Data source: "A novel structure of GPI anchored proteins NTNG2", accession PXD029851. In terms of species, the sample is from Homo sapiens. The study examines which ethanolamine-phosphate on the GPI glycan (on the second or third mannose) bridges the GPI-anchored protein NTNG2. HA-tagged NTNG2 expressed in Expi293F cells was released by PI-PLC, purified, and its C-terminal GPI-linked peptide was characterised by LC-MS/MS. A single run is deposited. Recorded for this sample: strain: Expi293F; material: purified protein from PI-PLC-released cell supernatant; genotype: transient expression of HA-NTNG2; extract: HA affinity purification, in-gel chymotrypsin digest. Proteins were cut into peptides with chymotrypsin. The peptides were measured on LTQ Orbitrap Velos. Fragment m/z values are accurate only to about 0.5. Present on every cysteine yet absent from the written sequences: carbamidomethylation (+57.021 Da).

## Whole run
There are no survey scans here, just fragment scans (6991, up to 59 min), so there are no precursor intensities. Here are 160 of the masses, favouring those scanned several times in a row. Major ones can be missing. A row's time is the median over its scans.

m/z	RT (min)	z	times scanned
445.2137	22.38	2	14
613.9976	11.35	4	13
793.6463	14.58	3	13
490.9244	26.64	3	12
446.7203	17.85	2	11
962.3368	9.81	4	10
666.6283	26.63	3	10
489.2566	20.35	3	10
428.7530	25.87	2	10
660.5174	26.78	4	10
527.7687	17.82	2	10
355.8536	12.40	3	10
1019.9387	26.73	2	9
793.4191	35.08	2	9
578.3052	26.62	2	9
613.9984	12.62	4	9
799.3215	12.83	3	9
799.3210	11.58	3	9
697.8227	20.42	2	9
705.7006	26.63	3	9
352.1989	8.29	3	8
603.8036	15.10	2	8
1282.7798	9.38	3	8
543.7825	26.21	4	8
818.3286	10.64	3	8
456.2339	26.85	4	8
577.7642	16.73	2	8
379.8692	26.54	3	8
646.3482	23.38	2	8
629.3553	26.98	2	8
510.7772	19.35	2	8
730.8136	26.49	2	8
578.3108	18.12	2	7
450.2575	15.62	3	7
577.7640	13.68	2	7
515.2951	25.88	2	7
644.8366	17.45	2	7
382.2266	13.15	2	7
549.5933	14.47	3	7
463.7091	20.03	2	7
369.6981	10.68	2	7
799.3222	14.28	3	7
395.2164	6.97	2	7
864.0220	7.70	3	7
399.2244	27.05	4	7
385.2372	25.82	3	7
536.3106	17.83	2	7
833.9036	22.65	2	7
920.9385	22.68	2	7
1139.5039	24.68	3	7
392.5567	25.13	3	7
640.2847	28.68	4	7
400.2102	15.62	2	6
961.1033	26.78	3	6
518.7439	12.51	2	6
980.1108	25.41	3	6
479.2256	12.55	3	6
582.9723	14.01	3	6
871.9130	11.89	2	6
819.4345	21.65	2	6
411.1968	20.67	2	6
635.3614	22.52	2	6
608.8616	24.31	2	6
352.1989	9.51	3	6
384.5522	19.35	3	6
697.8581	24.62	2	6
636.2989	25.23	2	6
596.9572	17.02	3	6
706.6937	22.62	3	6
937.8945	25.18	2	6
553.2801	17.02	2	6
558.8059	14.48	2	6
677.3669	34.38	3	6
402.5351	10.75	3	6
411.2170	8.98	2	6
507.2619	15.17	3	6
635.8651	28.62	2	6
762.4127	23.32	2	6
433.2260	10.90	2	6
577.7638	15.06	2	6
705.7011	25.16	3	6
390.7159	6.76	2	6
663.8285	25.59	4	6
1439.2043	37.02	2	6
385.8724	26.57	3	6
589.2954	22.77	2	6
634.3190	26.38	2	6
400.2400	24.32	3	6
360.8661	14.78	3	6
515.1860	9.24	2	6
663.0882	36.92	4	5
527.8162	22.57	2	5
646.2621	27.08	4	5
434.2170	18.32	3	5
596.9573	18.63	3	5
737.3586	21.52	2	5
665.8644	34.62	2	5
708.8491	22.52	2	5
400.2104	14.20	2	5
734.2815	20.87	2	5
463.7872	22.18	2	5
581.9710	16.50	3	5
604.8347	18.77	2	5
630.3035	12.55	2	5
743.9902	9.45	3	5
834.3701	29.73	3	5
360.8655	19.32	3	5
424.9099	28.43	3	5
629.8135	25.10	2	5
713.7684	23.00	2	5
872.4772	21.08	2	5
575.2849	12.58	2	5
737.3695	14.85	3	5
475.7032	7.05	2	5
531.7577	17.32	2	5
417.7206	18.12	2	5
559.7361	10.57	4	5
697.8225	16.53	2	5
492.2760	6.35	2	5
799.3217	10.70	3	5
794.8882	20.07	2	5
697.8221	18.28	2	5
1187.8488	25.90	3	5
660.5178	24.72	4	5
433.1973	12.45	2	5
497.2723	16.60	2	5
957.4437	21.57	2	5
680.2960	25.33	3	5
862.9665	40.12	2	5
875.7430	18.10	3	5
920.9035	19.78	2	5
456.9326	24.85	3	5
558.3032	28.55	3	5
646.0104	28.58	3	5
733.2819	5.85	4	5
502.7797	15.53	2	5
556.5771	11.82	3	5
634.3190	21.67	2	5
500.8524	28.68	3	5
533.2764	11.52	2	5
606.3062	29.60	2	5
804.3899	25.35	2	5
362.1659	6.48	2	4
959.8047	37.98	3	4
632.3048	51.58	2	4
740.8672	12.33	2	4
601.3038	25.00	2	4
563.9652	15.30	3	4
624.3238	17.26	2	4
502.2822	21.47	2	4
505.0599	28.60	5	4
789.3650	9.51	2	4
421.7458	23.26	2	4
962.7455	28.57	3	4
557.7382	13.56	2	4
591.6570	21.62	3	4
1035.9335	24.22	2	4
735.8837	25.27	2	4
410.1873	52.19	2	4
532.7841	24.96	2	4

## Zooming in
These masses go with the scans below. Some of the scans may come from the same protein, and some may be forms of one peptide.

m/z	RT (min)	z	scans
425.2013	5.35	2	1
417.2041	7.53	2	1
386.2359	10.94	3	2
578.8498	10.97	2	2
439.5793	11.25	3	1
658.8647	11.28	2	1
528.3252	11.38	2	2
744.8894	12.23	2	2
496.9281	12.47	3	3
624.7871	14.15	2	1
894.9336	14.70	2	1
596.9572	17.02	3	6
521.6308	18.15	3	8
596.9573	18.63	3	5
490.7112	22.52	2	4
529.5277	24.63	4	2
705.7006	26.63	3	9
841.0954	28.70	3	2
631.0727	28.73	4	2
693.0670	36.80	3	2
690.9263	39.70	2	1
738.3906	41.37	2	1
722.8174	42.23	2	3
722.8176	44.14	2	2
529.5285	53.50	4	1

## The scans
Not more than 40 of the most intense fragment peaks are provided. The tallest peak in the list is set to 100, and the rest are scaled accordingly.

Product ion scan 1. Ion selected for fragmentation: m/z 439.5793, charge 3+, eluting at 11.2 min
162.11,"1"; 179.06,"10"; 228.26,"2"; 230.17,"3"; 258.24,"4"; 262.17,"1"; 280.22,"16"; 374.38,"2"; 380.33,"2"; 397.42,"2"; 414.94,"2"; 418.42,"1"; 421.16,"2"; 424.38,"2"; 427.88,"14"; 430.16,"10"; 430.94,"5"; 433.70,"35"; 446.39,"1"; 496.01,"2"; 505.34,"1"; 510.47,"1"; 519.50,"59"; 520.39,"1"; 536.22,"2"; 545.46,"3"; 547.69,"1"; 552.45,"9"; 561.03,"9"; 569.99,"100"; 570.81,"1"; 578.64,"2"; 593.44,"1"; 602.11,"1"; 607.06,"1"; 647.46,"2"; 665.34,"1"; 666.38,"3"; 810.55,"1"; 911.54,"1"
Marked peaks: y1 +C 179.06 | y2 +T 280.22 | y10++ 545.46 | b10++ 519.50 | b11++ +T 569.99 | b11+++ 380.33 | b6-NH3 666.38 | b11-H2O++ 561.03 | prec-H2O+++ 433.70
Call: VKVKVEPSGITC, highly likely

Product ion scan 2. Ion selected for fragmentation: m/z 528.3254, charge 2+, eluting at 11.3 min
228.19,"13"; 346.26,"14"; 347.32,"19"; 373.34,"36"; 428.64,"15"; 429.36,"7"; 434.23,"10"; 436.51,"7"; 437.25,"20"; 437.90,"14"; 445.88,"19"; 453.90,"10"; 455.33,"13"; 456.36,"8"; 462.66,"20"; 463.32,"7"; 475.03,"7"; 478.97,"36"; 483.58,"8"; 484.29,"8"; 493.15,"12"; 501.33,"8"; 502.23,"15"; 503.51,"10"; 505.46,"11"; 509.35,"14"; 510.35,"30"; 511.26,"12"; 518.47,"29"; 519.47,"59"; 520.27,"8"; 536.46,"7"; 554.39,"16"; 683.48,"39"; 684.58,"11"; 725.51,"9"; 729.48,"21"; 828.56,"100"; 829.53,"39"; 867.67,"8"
Marked peaks: y4 373.34 | y5 +E 502.23 | y7 +KV 729.48 | y8 +V 828.56 | y9++ +K 478.97 | b2 +VK 228.19 | b4 +VK 455.33 | b5 +V 554.39 | b6 +E 683.48 | b8 +PS 867.67 | y5-H2O 484.29 | b4-H2O 437.25 | b5-H2O 536.46 | prec-H2O++ 519.47 | b6 isotope 684.58 | y8 isotope 829.53
Call: VKVKVEPSGI, almost certain

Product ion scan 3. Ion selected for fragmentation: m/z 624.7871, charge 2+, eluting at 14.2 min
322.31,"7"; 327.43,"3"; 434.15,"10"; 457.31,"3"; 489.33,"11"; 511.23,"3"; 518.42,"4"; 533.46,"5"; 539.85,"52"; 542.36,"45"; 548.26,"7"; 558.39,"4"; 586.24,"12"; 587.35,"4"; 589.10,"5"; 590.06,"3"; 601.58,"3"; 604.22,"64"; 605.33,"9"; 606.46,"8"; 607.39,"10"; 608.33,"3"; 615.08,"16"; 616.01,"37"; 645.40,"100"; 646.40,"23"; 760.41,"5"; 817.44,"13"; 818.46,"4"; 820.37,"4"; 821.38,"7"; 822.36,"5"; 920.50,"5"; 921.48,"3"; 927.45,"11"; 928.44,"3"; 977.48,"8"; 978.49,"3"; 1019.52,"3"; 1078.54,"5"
Marked peaks: y2 +RF 322.31 | y4 +PE 548.26 | y5 +P 645.40 | y6 +D 760.41 | y7 +G 817.44 | y8 +C 977.48 | y9 +T 1078.54 | y9++ 539.85 | b6 604.22 | b9 +PPE 927.45 | b10++ +R 542.36 | b6-H2O 586.24 | b5 or y8++ 489.33 | prec-H2O++ 616.01 | b6-H2O isotope 587.35 | b6 isotope 605.33 | y5 isotope 646.40 | y7 isotope 818.46 | b9 isotope 928.44 | y8 isotope 978.49
Call: GITCGDPPERF, almost certain

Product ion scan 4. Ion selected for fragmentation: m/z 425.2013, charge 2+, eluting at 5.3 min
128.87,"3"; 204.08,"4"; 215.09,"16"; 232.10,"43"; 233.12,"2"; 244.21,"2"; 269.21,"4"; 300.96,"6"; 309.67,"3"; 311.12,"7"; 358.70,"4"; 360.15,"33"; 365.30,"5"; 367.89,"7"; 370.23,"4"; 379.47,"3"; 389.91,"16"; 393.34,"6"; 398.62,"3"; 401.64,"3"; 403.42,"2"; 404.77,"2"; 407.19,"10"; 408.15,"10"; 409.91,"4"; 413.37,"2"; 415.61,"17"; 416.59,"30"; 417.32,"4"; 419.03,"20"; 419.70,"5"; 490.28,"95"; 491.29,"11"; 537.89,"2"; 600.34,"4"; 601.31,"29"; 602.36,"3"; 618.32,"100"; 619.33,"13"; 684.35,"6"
Marked peaks: y3 +KVM(+15.99) 393.34 | y4 +P 490.28 | y5 +Q 618.32 | y5++ 309.67 | y6++ +C 389.91 | b2 +AC 232.10 | b3 +Q 360.15 | b6 +PKV 684.35 | y5-H2O 600.34 | y5-NH3 601.31 | b2-NH3 215.09 | a2 204.08 | prec-H2O++ 416.59 | y4 isotope 491.29 | y5-NH3 isotope 602.36 | y5 isotope 619.33
Call: ACQPKVM(+15.99), almost certain

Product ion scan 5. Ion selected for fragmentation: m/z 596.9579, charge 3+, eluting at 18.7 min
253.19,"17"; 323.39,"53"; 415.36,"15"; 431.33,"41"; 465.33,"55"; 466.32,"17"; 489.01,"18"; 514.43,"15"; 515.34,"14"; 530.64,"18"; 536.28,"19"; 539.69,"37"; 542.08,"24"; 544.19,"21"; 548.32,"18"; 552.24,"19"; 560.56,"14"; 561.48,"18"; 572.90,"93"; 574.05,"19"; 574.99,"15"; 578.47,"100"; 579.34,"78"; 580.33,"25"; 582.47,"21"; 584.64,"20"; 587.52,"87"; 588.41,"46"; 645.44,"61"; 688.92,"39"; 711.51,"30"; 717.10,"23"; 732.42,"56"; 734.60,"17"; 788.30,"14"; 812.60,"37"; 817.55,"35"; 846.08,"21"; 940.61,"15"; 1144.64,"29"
Against scan 3, the neutral mass is about 540.29 Da heavier. The peaks in common include scan 3's y4, y5, y7 and y9++. Shifted by that mass: scan 3's b6 to 1144.64 (b11 here).
Marked peaks: y4 548.32 | y5 +P 645.44 | y5++ 323.39 | y7 +GD 817.55 | y9++ +TC 539.69 | y13++ 717.10 | b7 711.51 | b11 1144.64 | b11++ 572.90 | b14++ +PPE 734.60 | b15+++ +R 542.08 | b15++ or b8 812.60
Call: KVEPSGITCGDPPERF, almost certain

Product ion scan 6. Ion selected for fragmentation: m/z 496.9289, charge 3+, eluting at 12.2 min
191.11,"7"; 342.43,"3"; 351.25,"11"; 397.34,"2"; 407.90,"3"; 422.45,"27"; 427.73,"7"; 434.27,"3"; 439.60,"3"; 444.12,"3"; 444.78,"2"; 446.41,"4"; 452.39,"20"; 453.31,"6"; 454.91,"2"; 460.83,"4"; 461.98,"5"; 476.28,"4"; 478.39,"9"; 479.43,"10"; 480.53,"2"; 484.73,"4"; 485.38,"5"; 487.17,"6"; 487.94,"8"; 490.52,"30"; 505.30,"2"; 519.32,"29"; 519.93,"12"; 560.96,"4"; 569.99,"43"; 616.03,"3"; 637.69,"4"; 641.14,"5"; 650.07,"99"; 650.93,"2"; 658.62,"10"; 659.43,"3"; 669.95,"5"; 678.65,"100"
Against scan 1, this peptide measures about 172.05 Da heavier. Recurring here: scan 1's b10++ and b11++. Moved by the same mass: scan 1's y1 to 351.25 (y3 here), y2 to 452.39 (y4 here).
Marked peaks: y2 +GD 191.11 | y3 +C 351.25 | y4 +T 452.39 | b10++ 519.32 | b11++ +T 569.99 | b12++ +C 650.07 | b13++ +G 678.65 | y4 isotope 453.31
Call: VKVKVEPSGITCGD, almost certain

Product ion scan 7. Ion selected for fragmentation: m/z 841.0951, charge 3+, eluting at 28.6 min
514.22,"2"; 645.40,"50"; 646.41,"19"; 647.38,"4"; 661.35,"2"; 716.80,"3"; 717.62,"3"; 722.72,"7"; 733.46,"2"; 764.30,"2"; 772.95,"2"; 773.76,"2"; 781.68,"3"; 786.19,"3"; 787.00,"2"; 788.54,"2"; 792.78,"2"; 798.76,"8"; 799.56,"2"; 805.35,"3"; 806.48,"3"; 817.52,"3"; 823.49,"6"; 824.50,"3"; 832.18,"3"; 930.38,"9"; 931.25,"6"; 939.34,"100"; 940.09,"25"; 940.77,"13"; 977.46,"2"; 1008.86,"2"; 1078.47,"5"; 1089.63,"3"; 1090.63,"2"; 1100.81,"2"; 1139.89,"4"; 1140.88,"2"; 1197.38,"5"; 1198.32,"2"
Compared with scan 5, this peptide measures about 732.41 Da heavier. Recurring here: scan 5's y5, y7 and y13++. Moved by the same mass, divided by the ion's charge: scan 5's b11++ to 939.34 (b17++ here), b14++ to 1100.81 (b20++ here).
Marked peaks: y5 645.40 | y7 +GD 817.52 | y8 +C 977.46 | y9 +T 1078.47 | y13++ 716.80 | b6 733.46 | b9 +KVE 1089.63 | b17++ 939.34 | b20++ +PPE 1100.81 | b17-H2O++ or b17-NH3++ 930.38 | y5 isotope 646.41 | b9 isotope 1090.63
Call: KDYVKVKVEPSGITCGDPPERF, almost certain

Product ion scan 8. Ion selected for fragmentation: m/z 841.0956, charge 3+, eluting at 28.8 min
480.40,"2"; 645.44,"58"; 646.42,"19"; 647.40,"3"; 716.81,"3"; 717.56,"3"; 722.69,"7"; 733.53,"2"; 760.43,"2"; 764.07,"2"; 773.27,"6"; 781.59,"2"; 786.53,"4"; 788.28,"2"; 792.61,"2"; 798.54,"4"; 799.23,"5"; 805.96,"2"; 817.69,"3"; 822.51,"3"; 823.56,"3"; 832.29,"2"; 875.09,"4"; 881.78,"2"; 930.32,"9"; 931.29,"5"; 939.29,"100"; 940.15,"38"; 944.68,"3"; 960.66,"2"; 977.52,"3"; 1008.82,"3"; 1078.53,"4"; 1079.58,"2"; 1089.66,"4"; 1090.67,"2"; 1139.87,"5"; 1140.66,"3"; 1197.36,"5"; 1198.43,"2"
The same precursor as scan 7 and at about the same time. Recurring here: that scan's b6, b9, b17++, y5, y8, y9 and y13++.
Marked peaks: y5 645.44 | y6 +D 760.43 | y8 +CG 977.52 | y9 +T 1078.53 | y13++ 716.81 | y17++ 944.68 | y18++ +K 1008.82 | y20++ +YV 1139.87 | y21++ +D 1197.36 | b6 733.53 | b8 +KV 960.66 | b9 +E 1089.66 | b13++ 722.69 | b17++ 939.29 | b17-H2O++ 930.32 | y5 isotope 646.42 | y9 isotope 1079.58 | b9 isotope 1090.67
Call: KDYVKVKVEPSGITCGDPPERF, almost certain

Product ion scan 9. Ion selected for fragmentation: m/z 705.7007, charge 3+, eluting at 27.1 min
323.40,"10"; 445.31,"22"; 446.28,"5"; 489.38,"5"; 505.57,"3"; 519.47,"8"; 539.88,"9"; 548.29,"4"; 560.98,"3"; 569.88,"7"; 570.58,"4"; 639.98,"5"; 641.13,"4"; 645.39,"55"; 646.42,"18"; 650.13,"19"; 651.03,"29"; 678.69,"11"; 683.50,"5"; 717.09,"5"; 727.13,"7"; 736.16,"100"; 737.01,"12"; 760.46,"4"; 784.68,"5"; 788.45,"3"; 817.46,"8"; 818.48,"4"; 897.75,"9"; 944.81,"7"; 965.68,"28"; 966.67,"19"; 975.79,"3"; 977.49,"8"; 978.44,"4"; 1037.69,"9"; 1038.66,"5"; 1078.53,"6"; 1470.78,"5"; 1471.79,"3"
Against scan 5, this peptide measures about 326.23 Da heavier. The peaks in common include scan 5's y4, y5, y5++, y7, y9++ and y13++. Shifted by that mass, divided by the ion's charge: that scan's b7 to 1037.69 (b10 here), b11 to 1470.78 (b14 here), b11++ to 736.16 (b14++ here), b14++ to 897.75 (b17++ here), b15+++ to 651.03 (b18+++ here).
Marked peaks: y4 548.29 | y5 +P 645.39 | y5++ 323.40 | y6 +D 760.46 | y7 +G 817.46 | y8 +C 977.49 | y8++ 489.38 | y9 +T 1078.53 | y9++ 539.88 | y13++ 717.09 | y17++ 944.81 | b6 683.50 | b10 1037.69 | b10++ 519.47 | b11++ +T 569.88 | b12++ +C 650.13 | b13++ +G 678.69 | b14 +D 1470.78 | b14++ 736.16 | b15++ +P 784.68 | b17++ +PE 897.75 | b18++ +R 975.79 | b18+++ 651.03 | b11-H2O++ 560.98 | b14-H2O++ 727.13 | y5 isotope 646.42 | y7 isotope 818.48 | y8 isotope 978.44 | b10 isotope 1038.66 | b14 isotope 1471.79
Call: VKVKVEPSGITCGDPPERF, almost certain

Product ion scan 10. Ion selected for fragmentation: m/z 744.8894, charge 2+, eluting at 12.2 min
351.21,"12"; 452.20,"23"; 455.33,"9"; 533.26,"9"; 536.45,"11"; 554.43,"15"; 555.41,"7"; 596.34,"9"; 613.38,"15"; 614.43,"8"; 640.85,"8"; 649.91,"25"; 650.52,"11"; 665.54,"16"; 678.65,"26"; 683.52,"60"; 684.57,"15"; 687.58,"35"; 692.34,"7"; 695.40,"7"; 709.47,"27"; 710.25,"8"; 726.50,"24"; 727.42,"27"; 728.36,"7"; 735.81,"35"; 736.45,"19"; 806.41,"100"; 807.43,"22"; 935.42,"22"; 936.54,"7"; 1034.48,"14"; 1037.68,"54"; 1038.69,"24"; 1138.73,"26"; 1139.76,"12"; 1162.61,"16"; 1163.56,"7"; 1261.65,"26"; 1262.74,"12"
The same neutral mass as scan 6, at another charge and at about the same time. The peaks in common include that scan's b12++, b13++, y3 and y4.
Marked peaks: y3 +CGD 351.21 | y4 +T 452.20 | y7 +SGI 709.47 | y8 +P 806.41 | y9 +E 935.42 | y10 +V 1034.48 | y11 +K 1162.61 | y12 +V 1261.65 | y13++ +K 695.40 | b4 455.33 | b5 +V 554.43 | b6 +E 683.52 | b10 1037.68 | b11 +T 1138.73 | b12++ +C 649.91 | b13++ +G 678.65 | y7-NH3 692.34 | b5-H2O 536.45 | b6-H2O 665.54 | prec-H2O++ 735.81 | b5 isotope 555.41 | b6 isotope 684.57 | y8 isotope 807.43 | y9 isotope 936.54 | b10 isotope 1038.69 | b11 isotope 1139.76 | y11 isotope 1163.56 | y12 isotope 1262.74
Call: VKVKVEPSGITCGD, almost certain

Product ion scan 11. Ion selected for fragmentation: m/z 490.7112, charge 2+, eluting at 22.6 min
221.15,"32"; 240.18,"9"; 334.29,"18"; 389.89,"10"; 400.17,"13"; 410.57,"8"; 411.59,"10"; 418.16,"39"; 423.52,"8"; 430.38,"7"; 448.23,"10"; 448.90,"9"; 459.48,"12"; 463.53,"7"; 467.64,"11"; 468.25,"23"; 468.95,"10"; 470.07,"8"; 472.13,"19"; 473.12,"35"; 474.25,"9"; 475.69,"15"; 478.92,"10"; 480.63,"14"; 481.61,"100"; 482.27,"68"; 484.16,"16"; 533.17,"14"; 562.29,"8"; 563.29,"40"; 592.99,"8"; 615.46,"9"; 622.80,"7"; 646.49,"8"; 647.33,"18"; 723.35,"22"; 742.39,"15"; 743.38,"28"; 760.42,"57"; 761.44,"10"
Marked peaks: y3 +DKW 448.23 | y4 +D 563.29 | y5 +C 723.35 | b4 418.16 | b5 +D 533.17 | b3-H2O 240.18 | b4-H2O 400.17 | prec-H2O++ 481.61
Call: GTVCDDKW, almost certain

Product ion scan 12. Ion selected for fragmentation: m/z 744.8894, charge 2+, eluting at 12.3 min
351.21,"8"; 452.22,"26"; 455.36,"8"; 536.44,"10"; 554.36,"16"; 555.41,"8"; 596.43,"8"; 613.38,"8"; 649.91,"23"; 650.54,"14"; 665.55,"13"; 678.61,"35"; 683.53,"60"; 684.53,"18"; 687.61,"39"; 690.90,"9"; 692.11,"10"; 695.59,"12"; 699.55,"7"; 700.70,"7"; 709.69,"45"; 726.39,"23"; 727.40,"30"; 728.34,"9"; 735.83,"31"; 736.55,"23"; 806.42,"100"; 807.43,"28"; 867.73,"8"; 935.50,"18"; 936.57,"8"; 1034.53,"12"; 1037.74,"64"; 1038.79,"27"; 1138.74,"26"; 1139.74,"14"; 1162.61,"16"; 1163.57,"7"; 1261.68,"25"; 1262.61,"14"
Same precursor as scan 10 and at about the same time. The peaks in common include that scan's y3, y4, y8, y9, y10, y11, y12 and y13++.
Marked peaks: y3 +CGD 351.21 | y4 +T 452.22 | y8 806.42 | y9 +E 935.50 | y10 +V 1034.53 | y11 +K 1162.61 | y12 +V 1261.68 | y13++ +K 695.59 | b4 455.36 | b5 +V 554.36 | b6 +E 683.53 | b8 +PS 867.73 | b10 +GI 1037.74 | b11 +T 1138.74 | b12++ +C 649.91 | b13++ +G 678.61 | b5-H2O 536.44 | b6-H2O 665.55 | prec-H2O++ 735.83 | b6 isotope 684.53 | y8 isotope 807.43 | y9 isotope 936.57 | b10 isotope 1038.79 | b11 isotope 1139.74 | y11 isotope 1163.57 | y12 isotope 1262.61
Call: VKVKVEPSGITCGD, almost certain

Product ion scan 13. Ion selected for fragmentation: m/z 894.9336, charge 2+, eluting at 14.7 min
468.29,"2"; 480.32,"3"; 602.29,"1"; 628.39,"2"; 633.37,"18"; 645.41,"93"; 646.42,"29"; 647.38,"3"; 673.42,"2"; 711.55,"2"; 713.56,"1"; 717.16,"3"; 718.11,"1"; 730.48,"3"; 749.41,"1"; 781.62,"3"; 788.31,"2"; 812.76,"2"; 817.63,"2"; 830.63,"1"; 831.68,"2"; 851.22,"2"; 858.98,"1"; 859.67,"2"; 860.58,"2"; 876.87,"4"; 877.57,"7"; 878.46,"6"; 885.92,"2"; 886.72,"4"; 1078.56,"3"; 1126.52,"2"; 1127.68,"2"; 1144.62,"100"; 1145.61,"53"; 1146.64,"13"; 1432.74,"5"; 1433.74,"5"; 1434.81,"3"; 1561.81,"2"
Same neutral mass as scan 5, in a different charge state, but 4 min earlier. The peaks in common include that scan's b7, b11, y5 and y13++.
Marked peaks: y5 645.41 | y9 1078.56 | y13 1432.74 | y13++ 717.16 | y14++ +E 781.62 | b7 711.55 | b11 1144.62 | y8-H2O++ 480.32 | y5 isotope 646.42 | b11 isotope 1145.61 | y13 isotope 1433.74
Call: KVEPSGITCGDPPERF, highly likely

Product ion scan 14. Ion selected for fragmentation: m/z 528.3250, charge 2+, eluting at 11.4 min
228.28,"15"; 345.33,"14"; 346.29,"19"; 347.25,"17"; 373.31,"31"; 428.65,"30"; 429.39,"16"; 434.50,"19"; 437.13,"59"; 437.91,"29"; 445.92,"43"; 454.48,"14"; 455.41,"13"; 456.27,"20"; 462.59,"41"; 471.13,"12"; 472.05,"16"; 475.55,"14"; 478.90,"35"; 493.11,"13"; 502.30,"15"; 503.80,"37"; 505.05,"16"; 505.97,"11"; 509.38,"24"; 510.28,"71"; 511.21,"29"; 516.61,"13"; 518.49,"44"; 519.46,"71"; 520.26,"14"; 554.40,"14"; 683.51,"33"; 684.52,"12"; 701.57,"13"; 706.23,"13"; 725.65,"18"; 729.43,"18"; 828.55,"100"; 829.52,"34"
Same precursor as scan 2 and at about the same time. Recurring here: that scan's b2, b5, b6, y4, y5, y7, y8 and y9++.
Marked peaks: y4 373.31 | y5 +E 502.30 | y7 +KV 729.43 | y8 +V 828.55 | y9++ +K 478.90 | b2 +VK 228.28 | b5 +VKV 554.40 | b6 +E 683.51 | b8++ +PS 434.50 | prec-H2O++ 519.46 | b6 isotope 684.52 | y8 isotope 829.52
Call: VKVKVEPSGI, almost certain

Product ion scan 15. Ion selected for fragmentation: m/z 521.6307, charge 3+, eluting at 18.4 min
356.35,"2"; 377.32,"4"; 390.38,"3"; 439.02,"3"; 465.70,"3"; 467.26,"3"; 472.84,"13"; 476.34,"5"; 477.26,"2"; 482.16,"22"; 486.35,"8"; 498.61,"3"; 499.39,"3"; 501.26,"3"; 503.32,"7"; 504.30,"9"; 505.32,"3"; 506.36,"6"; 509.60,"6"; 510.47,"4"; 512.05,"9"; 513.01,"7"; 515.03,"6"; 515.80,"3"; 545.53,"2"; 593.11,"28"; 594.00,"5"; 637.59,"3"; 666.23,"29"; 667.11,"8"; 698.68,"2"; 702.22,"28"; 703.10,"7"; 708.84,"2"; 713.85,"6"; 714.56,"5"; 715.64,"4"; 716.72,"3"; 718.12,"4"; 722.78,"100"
Marked peaks: y4 377.32 | y7 +VEP 702.22 | b4 506.36 | b12++ 666.23 | b13++ +I 722.78 | b13+++ 482.16 | y7 isotope 703.10
Call: KDYVKVKVEPSGIT, almost certain

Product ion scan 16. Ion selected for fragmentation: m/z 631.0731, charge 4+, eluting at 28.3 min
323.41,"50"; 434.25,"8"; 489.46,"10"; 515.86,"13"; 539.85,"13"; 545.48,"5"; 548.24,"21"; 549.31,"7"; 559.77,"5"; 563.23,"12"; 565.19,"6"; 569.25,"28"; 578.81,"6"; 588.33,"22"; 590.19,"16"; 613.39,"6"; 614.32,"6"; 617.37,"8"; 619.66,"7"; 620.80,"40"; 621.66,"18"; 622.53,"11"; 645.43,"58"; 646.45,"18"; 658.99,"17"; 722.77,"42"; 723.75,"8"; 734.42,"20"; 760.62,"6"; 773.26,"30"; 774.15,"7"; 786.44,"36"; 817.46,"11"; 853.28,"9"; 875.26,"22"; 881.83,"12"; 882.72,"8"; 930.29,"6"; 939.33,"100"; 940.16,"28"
The same neutral mass as scan 7, in a different charge state and at about the same time. Shared peaks include that scan's b17++, y5 and y7.
Marked peaks: y4 548.24 | y5 +P 645.43 | y5++ 323.41 | y6 +D 760.62 | y7 +G 817.46 | y9++ +TC 539.85 | b9++ 545.48 | b13++ 722.77 | b14++ +T 773.26 | b14+++ 515.86 | b15++ +C 853.28 | b15+++ 569.25 | b16++ +G 881.83 | b16+++ 588.33 | b17++ +D 939.33 | b18+++ +P 658.99 | b20+++ +PE 734.42 | b21+++ +R 786.44 | y3-NH3 434.25 | b5-NH3 617.37 | y8++ or b4-NH3 489.46 | y4 isotope 549.31 | y5 isotope 646.45
Call: KDYVKVKVEPSGITCGDPPERF, highly likely

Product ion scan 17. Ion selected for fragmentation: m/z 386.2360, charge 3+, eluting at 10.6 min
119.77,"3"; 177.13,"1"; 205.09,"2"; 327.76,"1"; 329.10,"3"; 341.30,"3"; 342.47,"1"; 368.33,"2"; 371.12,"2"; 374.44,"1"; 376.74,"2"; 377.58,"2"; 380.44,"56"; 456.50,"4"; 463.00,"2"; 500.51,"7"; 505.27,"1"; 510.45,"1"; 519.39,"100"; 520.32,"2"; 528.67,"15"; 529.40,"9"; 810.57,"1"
Marked peaks: y1 +T 119.77 | y10++ 529.40 | b10++ 519.39 | prec-H2O+++ 380.44
Call: VKVKVEPSGIT, almost certain

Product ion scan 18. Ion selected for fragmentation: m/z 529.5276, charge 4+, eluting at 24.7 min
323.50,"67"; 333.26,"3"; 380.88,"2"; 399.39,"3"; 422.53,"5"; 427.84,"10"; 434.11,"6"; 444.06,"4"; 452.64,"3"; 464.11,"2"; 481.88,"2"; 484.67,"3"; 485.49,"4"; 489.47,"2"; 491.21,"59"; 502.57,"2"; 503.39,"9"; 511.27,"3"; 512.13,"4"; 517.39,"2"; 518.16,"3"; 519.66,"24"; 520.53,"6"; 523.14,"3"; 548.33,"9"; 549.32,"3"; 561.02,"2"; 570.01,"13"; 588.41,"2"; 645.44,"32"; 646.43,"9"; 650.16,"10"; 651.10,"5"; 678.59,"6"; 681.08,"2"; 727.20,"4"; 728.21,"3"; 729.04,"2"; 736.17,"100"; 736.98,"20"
The same neutral mass as scan 9, at another charge, but 2 min earlier. Recurring here: scan 9's b10++, b11++, b12++, b13++, b14++, y4, y5 and y5++.
Marked peaks: y4 548.33 | y5 +P 645.44 | y5++ 323.50 | b10++ 519.66 | b11++ +T 570.01 | b12++ +C 650.16 | b13++ +G 678.59 | b14++ +D 736.17 | b14+++ 491.21 | y4 isotope 549.32 | y5 isotope 646.43
Call: VKVKVEPSGITCGDPPERF, highly likely

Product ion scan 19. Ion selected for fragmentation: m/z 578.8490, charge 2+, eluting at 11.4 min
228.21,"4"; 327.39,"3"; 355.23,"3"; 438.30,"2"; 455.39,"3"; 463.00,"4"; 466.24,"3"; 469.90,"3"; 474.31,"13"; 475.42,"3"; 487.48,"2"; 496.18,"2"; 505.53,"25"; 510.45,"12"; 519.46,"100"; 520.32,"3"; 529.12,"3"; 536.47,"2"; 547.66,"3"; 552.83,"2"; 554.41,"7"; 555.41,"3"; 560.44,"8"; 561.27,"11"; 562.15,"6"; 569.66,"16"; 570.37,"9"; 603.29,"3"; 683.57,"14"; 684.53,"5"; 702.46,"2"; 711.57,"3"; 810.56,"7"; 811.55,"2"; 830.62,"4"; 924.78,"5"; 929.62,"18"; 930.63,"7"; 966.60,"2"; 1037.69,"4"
Relative to scan 2, the neutral mass is about 101.05 Da heavier. Recurring here: scan 2's b2, b4, b5 and b6. Moved by the same mass: that scan's y4 to 474.31 (y5 here), y5 to 603.29 (y6 here), y7 to 830.62 (y8 here), y8 to 929.62 (y9 here).
Marked peaks: y5 474.31 | y6 +E 603.29 | y7 +V 702.46 | y8 +K 830.62 | y9 +V 929.62 | b2 +VK 228.21 | b3 +V 327.39 | b4 +K 455.39 | b5 +V 554.41 | b6 +E 683.57 | b10 1037.69 | b10++ 519.46 | b4-NH3 438.30 | b5-H2O 536.47 | b10-H2O++ 510.45 | prec-H2O++ 569.66 | y5 isotope 475.42 | b5 isotope 555.41 | y9 isotope 930.63
Call: VKVKVEPSGIT, almost certain

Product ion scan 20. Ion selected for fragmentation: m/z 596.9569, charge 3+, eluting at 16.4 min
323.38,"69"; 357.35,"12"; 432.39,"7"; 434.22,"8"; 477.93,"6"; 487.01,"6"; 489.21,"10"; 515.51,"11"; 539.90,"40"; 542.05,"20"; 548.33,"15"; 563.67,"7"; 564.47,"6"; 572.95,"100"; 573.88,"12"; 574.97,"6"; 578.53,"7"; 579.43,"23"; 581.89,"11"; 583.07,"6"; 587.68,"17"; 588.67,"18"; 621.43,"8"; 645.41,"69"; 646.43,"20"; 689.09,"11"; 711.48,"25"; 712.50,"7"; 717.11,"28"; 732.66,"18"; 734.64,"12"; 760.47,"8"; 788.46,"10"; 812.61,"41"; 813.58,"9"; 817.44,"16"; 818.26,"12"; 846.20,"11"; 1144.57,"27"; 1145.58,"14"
The same precursor as scan 5, but 2 min earlier. Shared peaks include scan 5's b14++, b15+++, y4, y5, y5++, y7, y9++ and y13++.
Marked peaks: y4 548.33 | y5 +P 645.41 | y5++ 323.38 | y6 +D 760.47 | y7 +G 817.44 | y8++ +C 489.21 | y9++ +T 539.90 | y13++ 717.11 | b3 +KVE 357.35 | b7 711.48 | b9++ +TC 487.01 | b10++ +G 515.51 | b11 +D 1144.57 | b11++ 572.95 | b12++ +P 621.43 | b14++ +PE 734.64 | b15+++ +R 542.05 | y3-NH3 434.22 | b9-H2O++ 477.93 | b15++ or b8 812.61 | y5 isotope 646.43 | b7 isotope 712.50 | b11 isotope 1145.58
Call: KVEPSGITCGDPPERF, almost certain

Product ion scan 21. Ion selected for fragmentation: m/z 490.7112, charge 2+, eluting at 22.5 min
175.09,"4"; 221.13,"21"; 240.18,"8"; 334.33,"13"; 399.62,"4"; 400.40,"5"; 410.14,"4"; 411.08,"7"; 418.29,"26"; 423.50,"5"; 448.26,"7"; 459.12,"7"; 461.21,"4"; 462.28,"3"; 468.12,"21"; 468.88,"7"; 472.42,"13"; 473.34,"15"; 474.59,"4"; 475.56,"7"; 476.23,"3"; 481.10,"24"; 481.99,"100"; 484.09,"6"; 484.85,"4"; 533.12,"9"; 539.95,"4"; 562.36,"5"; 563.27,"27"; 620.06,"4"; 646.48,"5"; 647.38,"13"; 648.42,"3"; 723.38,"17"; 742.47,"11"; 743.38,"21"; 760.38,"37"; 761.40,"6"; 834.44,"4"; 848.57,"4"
The same precursor as scan 11 and at about the same time. Recurring here: that scan's b4, b5, y3, y4 and y5.
Marked peaks: y3 +DKW 448.26 | y4 +D 563.27 | y5 +C 723.38 | b4 418.29 | b5 +D 533.12 | b3-H2O 240.18 | prec-H2O++ 481.99
Call: GTVCDDKW, almost certain

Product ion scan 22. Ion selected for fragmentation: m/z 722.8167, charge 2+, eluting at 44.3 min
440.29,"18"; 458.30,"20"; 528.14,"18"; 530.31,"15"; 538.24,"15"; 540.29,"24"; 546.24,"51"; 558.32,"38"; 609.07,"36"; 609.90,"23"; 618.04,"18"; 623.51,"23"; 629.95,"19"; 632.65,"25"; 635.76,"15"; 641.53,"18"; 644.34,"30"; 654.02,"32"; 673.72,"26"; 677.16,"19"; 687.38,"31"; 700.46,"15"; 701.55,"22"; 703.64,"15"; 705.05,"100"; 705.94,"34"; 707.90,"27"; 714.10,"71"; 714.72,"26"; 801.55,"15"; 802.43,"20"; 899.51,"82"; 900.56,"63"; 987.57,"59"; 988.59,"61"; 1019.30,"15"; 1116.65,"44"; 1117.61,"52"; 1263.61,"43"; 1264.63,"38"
Marked peaks: y3 +EFY 458.30 | y4 +W 644.34 | y7 +GPT 899.51 | b5 546.24 | b7 +GP 700.46 | b8 +T 801.55 | b9 +W 987.57 | b10 +E 1116.65 | b11 +F 1263.61 | y3-H2O 440.29 | prec-H2O++ 714.10 | b11 isotope 1264.63
Call: VTTDEGPTWEFY, almost certain

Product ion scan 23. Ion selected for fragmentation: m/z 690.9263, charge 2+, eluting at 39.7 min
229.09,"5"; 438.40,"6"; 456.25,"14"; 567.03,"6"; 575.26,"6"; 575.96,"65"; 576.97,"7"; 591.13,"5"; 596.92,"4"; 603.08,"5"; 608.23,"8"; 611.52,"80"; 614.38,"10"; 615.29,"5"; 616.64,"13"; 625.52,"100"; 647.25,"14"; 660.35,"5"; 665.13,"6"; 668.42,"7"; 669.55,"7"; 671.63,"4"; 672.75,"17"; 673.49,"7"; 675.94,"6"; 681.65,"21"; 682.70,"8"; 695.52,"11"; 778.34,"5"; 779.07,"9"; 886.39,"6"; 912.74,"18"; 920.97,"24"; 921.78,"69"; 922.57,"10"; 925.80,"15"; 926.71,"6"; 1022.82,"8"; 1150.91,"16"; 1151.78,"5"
Marked peaks: y8 925.80 | b7 668.42 | b10 +LIQ 1022.82 | b11 +K 1150.91 | b11++ 575.96 | b12++ +V 625.52 | b5-H2O 438.40 | b12-H2O++ 616.64 | y8 isotope 926.71 | b11 isotope 1151.78
Call: GATLLPDLIQKVL, almost certain

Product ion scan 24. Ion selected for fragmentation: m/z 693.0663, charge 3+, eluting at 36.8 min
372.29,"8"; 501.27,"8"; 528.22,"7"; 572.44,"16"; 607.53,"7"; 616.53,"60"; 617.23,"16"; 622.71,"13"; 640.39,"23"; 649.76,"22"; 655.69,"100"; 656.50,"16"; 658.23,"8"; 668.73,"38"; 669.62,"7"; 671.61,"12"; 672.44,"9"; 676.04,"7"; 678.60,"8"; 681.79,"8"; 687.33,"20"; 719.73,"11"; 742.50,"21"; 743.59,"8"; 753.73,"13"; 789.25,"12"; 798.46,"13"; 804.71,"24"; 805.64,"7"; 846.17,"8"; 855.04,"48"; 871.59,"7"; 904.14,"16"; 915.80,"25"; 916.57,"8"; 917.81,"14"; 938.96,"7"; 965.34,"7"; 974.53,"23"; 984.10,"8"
Marked peaks: y5 501.27 | y6 +A 572.44 | y7 +V 671.61 | y8 +A 742.50 | y9 +E 871.59 | y11++ +LA 528.22 | y14++ +PRE 719.73 | y16++ +GL 804.71 | y19+++ +LSR 655.69 | b6 640.39 | b12++ 668.73 | b14++ +AV 753.73 | b15++ +A 789.25 | b17++ +GG 846.17 | b18+++ +R 616.53 | prec-H2O+++ 687.33 | y8 isotope 743.59
Call: (+42.01)-ALSRGLPRELAEAVAGGRVL, highly likely

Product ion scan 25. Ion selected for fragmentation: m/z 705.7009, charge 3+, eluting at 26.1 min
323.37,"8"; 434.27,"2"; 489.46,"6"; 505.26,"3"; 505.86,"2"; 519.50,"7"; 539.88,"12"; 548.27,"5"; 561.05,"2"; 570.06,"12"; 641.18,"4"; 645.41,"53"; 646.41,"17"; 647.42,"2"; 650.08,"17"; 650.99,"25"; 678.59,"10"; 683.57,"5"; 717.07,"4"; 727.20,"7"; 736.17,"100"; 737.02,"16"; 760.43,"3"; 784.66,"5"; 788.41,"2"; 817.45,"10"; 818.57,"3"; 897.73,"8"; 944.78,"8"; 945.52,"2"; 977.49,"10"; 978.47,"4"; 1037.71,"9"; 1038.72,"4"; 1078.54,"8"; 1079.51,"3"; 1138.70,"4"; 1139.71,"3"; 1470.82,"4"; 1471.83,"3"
The same neutral mass as scan 18, at another charge. The peaks in common include that scan's b10++, b11++, b12++, b13++, b14++, y4, y5 and y5++.
Marked peaks: y4 548.27 | y5 +P 645.41 | y5++ 323.37 | y6 +D 760.43 | y7 +G 817.45 | y8 +C 977.49 | y8++ 489.46 | y9 +T 1078.54 | y9++ 539.88 | y13++ 717.07 | y17++ 944.78 | b6 683.57 | b10 1037.71 | b10++ 519.50 | b11 +T 1138.70 | b11++ 570.06 | b12++ +C 650.08 | b13++ +G 678.59 | b14 +D 1470.82 | b14++ 736.17 | b15++ +P 784.66 | b17++ +PE 897.73 | b18+++ +R 650.99 | b11-H2O++ 561.05 | y5 isotope 646.41 | y7 isotope 818.57 | y8 isotope 978.47 | b10 isotope 1038.72 | y9 isotope 1079.51 | b11 isotope 1139.71 | b14 isotope 1471.83
Call: VKVKVEPSGITCGDPPERF, almost certain

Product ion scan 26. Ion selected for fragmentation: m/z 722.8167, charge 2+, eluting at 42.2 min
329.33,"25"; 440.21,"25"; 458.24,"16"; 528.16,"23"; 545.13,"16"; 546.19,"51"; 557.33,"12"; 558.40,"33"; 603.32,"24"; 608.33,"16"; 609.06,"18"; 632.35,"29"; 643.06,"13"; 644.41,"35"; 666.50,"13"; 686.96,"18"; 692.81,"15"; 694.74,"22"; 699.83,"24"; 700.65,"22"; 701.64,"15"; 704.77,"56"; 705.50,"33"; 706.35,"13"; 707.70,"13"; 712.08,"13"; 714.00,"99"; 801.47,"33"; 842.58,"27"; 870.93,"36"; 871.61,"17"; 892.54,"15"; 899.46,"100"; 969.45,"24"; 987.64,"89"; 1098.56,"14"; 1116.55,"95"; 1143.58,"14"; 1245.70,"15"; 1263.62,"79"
The same precursor as scan 22, but 2 min earlier. Shared peaks include that scan's b5, b8, b9, b10, b11, y3, y4 and y7.
Marked peaks: y2 +FY 329.33 | y3 +E 458.24 | y4 +W 644.41 | y6 +PT 842.58 | y7 +G 899.46 | y9 +DE 1143.58 | b5 546.19 | b6 +G 603.32 | b8 +PT 801.47 | b9 +W 987.64 | b10 +E 1116.55 | b11 +F 1263.62 | y3-H2O 440.21 | b5-H2O 528.16 | b9-H2O 969.45 | b10-H2O 1098.56 | b11-H2O 1245.70 | prec-H2O++ 714.00
Call: VTTDEGPTWEFY, almost certain

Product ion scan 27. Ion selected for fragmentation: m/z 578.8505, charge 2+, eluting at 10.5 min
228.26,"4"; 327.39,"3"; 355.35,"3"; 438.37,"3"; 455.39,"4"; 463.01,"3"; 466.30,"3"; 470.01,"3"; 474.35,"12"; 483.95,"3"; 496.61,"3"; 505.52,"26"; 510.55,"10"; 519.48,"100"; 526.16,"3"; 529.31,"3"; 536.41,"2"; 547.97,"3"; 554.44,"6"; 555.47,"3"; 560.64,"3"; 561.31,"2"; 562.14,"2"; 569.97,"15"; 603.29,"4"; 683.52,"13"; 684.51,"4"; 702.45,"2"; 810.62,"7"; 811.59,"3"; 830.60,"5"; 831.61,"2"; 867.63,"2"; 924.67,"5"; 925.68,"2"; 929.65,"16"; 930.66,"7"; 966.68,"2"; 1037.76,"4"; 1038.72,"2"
Same precursor as scan 19. The peaks in common include that scan's b6, b10, b10++, y5, y6, y7, y8 and y9.
Marked peaks: y5 474.35 | y6 +E 603.29 | y7 +V 702.45 | y8 +K 830.60 | y9 +V 929.65 | b2 +VK 228.26 | b3 +V 327.39 | b4 +K 455.39 | b5 +V 554.44 | b6 +E 683.52 | b8 +PS 867.63 | b9 +G 924.67 | b10 +I 1037.76 | b10++ 519.48 | b4-NH3 438.37 | b5-H2O 536.41 | b10-H2O++ 510.55 | prec-H2O++ 569.97 | b5 isotope 555.47 | y8 isotope 831.61 | b9 isotope 925.68 | y9 isotope 930.66 | b10 isotope 1038.72
Call: VKVKVEPSGIT, almost certain

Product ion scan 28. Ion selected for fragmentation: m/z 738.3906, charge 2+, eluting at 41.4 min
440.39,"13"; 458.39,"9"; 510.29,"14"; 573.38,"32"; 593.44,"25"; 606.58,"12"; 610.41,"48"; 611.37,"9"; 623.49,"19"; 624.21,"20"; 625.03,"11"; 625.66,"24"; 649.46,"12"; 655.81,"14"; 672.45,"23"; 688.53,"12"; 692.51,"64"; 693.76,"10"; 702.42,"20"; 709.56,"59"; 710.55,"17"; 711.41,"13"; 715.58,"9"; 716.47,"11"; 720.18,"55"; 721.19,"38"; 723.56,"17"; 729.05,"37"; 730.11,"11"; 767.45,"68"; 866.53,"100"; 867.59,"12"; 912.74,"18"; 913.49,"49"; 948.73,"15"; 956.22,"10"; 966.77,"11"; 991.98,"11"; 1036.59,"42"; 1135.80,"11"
Marked peaks: y4 510.29 | y5 +I 623.49 | y7 +GS 767.45 | y8 +V 866.53 | y10 +GL 1036.59 | y11 +V 1135.80 | b4 440.39 | b6 +GL 610.41 | b7 +V 709.56 | b10 +GSI 966.77 | b6-NH3 593.44 | b7-NH3 692.51 | b10-H2O 948.73 | b6 isotope 611.37 | b7 isotope 710.55 | y8 isotope 867.59
Call: LNIVGLVGSIDNDF, almost certain

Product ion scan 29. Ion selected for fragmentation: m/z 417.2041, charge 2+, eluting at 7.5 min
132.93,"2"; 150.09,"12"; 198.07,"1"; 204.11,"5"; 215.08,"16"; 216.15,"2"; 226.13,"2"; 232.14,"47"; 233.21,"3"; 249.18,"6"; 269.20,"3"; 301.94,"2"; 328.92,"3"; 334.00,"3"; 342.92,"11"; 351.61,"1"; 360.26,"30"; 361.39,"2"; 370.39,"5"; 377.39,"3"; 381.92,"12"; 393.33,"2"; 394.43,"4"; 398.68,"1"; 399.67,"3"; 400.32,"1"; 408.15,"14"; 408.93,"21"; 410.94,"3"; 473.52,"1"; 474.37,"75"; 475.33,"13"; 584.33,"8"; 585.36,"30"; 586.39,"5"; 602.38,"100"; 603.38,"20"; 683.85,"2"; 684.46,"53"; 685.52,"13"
Against scan 4, this peptide measures about 15.99 Da lighter. Shared peaks include that scan's b2 and b6. Shifted by that mass, divided by the ion's charge: that scan's y3 to 377.39, y4 to 474.37, y5 to 602.38, y5++ to 301.94, y6++ to 381.92.
Marked peaks: y1 +M 150.09 | y2 +V 249.18 | y3 +K 377.39 | y4 +P 474.37 | y5 +Q 602.38 | y5++ 301.94 | y6++ +C 381.92 | b2 +AC 232.14 | b5 +QPK 585.36 | b6 +V 684.46 | b6++ 342.92 | b2-NH3 215.08 | a2 204.11 | b3 or y3-NH3 360.26 | prec-H2O++ 408.15 | y4 isotope 475.33 | b5 isotope 586.39 | y5 isotope 603.38 | b6 isotope 685.52
Call: ACQPKVM, almost certain

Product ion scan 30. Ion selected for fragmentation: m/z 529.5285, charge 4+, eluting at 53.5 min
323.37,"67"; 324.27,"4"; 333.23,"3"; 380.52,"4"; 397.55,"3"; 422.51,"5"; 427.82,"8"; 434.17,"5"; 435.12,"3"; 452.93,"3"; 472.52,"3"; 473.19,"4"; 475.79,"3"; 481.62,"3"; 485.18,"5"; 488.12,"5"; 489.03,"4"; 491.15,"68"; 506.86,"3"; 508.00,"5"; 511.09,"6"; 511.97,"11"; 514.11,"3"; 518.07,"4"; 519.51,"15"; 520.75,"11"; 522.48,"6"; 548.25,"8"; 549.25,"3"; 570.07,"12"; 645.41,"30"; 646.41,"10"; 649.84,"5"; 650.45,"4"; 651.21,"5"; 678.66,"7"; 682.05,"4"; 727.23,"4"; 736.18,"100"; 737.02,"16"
Same precursor as scan 18, but 29 min later. Shared peaks include that scan's b10++, b11++, b14++, b14+++, y4, y5 and y5++.
Marked peaks: y4 548.25 | y5 +P 645.41 | y5++ 323.37 | b10++ 519.51 | b11++ +T 570.07 | b14++ +CGD 736.18 | b14+++ 491.15 | y4 isotope 549.25 | y5 isotope 646.41
Call: VKVKVEPSGITCGDPPERF, highly likely

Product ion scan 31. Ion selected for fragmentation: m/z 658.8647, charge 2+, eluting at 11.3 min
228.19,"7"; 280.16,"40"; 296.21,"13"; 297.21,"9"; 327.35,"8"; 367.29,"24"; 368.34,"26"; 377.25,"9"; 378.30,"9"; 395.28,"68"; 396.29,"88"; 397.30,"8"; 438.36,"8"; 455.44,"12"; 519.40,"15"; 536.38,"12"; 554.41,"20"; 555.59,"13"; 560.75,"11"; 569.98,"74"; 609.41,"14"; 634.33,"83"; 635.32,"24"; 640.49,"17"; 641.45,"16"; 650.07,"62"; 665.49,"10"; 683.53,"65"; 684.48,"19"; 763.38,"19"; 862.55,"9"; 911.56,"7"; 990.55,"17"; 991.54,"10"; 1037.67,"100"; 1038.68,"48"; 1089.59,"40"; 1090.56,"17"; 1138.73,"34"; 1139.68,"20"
Compared with scan 27, the neutral mass is about 160.03 Da heavier. Recurring here: that scan's b2, b3, b4, b5, b6 and b10. Moved by the same mass: that scan's y5 to 634.33 (y6 here), y6 to 763.38 (y7 here), y7 to 862.55 (y8 here), y8 to 990.55 (y9 here), y9 to 1089.59 (y10 here).
Marked peaks: y2 +TC 280.16 | y6 634.33 | y7 +E 763.38 | y8 +V 862.55 | y9 +K 990.55 | y10 +V 1089.59 | y11++ +K 609.41 | b2 +VK 228.19 | b3 +V 327.35 | b4 +K 455.44 | b5 +V 554.41 | b6 +E 683.53 | b10 1037.67 | b11 +T 1138.73 | b11++ 569.98 | b4-NH3 438.36 | b6-H2O 665.49 | b10++ or y5-H2O 519.40 | b5-H2O or y10-H2O++ 536.38 | prec-H2O++ 650.07 | y6 isotope 635.32 | b6 isotope 684.48 | y9 isotope 991.54 | b10 isotope 1038.68 | y10 isotope 1090.56 | b11 isotope 1139.68
Call: VKVKVEPSGITC, almost certain

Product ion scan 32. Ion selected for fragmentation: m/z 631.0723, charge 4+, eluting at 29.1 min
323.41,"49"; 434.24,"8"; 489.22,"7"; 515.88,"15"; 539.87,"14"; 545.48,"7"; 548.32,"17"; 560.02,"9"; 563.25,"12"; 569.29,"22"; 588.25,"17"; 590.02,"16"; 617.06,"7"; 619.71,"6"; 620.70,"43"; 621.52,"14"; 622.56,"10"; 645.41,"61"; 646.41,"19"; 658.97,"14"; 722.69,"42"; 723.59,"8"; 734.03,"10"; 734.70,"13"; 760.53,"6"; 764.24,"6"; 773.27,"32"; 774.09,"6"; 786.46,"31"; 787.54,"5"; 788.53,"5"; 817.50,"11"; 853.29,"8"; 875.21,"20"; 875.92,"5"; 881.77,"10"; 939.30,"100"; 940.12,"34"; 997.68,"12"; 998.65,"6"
Same precursor as scan 16. Shared peaks include scan 16's b18+++, b21+++, y4, y5, y5++, y6, y7 and y9++.
Marked peaks: y4 548.32 | y5 +P 645.41 | y5++ 323.41 | y6 +D 760.53 | y7 +G 817.50 | y9++ +TC 539.87 | b9++ 545.48 | b13++ 722.69 | b14++ +T 773.27 | b14+++ 515.88 | b15++ +C 853.29 | b15+++ 569.29 | b16++ +G 881.77 | b16+++ 588.25 | b17++ +D 939.30 | b18+++ +P 658.97 | b21+++ +PER 786.46 | y3-NH3 434.24 | b14-H2O++ 764.24 | y5 isotope 646.41
Call: KDYVKVKVEPSGITCGDPPERF, highly likely

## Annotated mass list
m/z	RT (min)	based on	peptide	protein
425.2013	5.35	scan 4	ACQPKVM(+15.99)	NTNG2
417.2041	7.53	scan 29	ACQPKVM	NTNG2
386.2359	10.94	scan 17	VKVKVEPSGIT	NTNG2
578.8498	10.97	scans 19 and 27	VKVKVEPSGIT	NTNG2
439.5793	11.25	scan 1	VKVKVEPSGITC	NTNG2
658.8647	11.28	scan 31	VKVKVEPSGITC	NTNG2
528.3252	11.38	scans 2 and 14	VKVKVEPSGI	NTNG2
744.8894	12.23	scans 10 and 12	VKVKVEPSGITCGD	NTNG2
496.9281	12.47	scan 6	VKVKVEPSGITCGD	NTNG2
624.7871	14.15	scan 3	GITCGDPPERF	NTNG2
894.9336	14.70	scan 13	KVEPSGITCGDPPERF	NTNG2
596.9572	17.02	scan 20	KVEPSGITCGDPPERF	NTNG2
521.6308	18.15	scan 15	KDYVKVKVEPSGIT	NTNG2
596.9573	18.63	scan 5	KVEPSGITCGDPPERF	NTNG2
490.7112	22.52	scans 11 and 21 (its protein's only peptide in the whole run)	GTVCDDKW	LOXL2 (rests on one peptide)
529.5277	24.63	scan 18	VKVKVEPSGITCGDPPERF	NTNG2
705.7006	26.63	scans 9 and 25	VKVKVEPSGITCGDPPERF	NTNG2
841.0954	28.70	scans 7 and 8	KDYVKVKVEPSGITCGDPPERF	NTNG2
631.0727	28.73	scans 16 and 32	KDYVKVKVEPSGITCGDPPERF	NTNG2
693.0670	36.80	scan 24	(+42.01)-ALSRGLPRELAEAVAGGRVL	UBA2
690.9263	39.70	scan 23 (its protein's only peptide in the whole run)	GATLLPDLIQKVL	NPEPPS (rests on one peptide)
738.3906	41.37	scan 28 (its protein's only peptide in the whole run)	LNIVGLVGSIDNDF	PFKM (rests on one peptide)
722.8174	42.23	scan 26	VTTDEGPTWEFY	NTNG2
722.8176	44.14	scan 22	VTTDEGPTWEFY	NTNG2
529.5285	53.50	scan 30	VKVKVEPSGITCGDPPERF	NTNG2

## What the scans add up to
- Scans 1, 2, 3, 4, 5, 6, 7, 8, 9, 10, 12, 13, 14, 15, 16, 17, 18, 19, 20, 22, 25, 26, 27, 29, 30, 31 and 32: 11 peptides of Netrin-G2 (NTNG2, Q96CW9). These scans cover residues 26-44 and 47-68 of its 530 residues.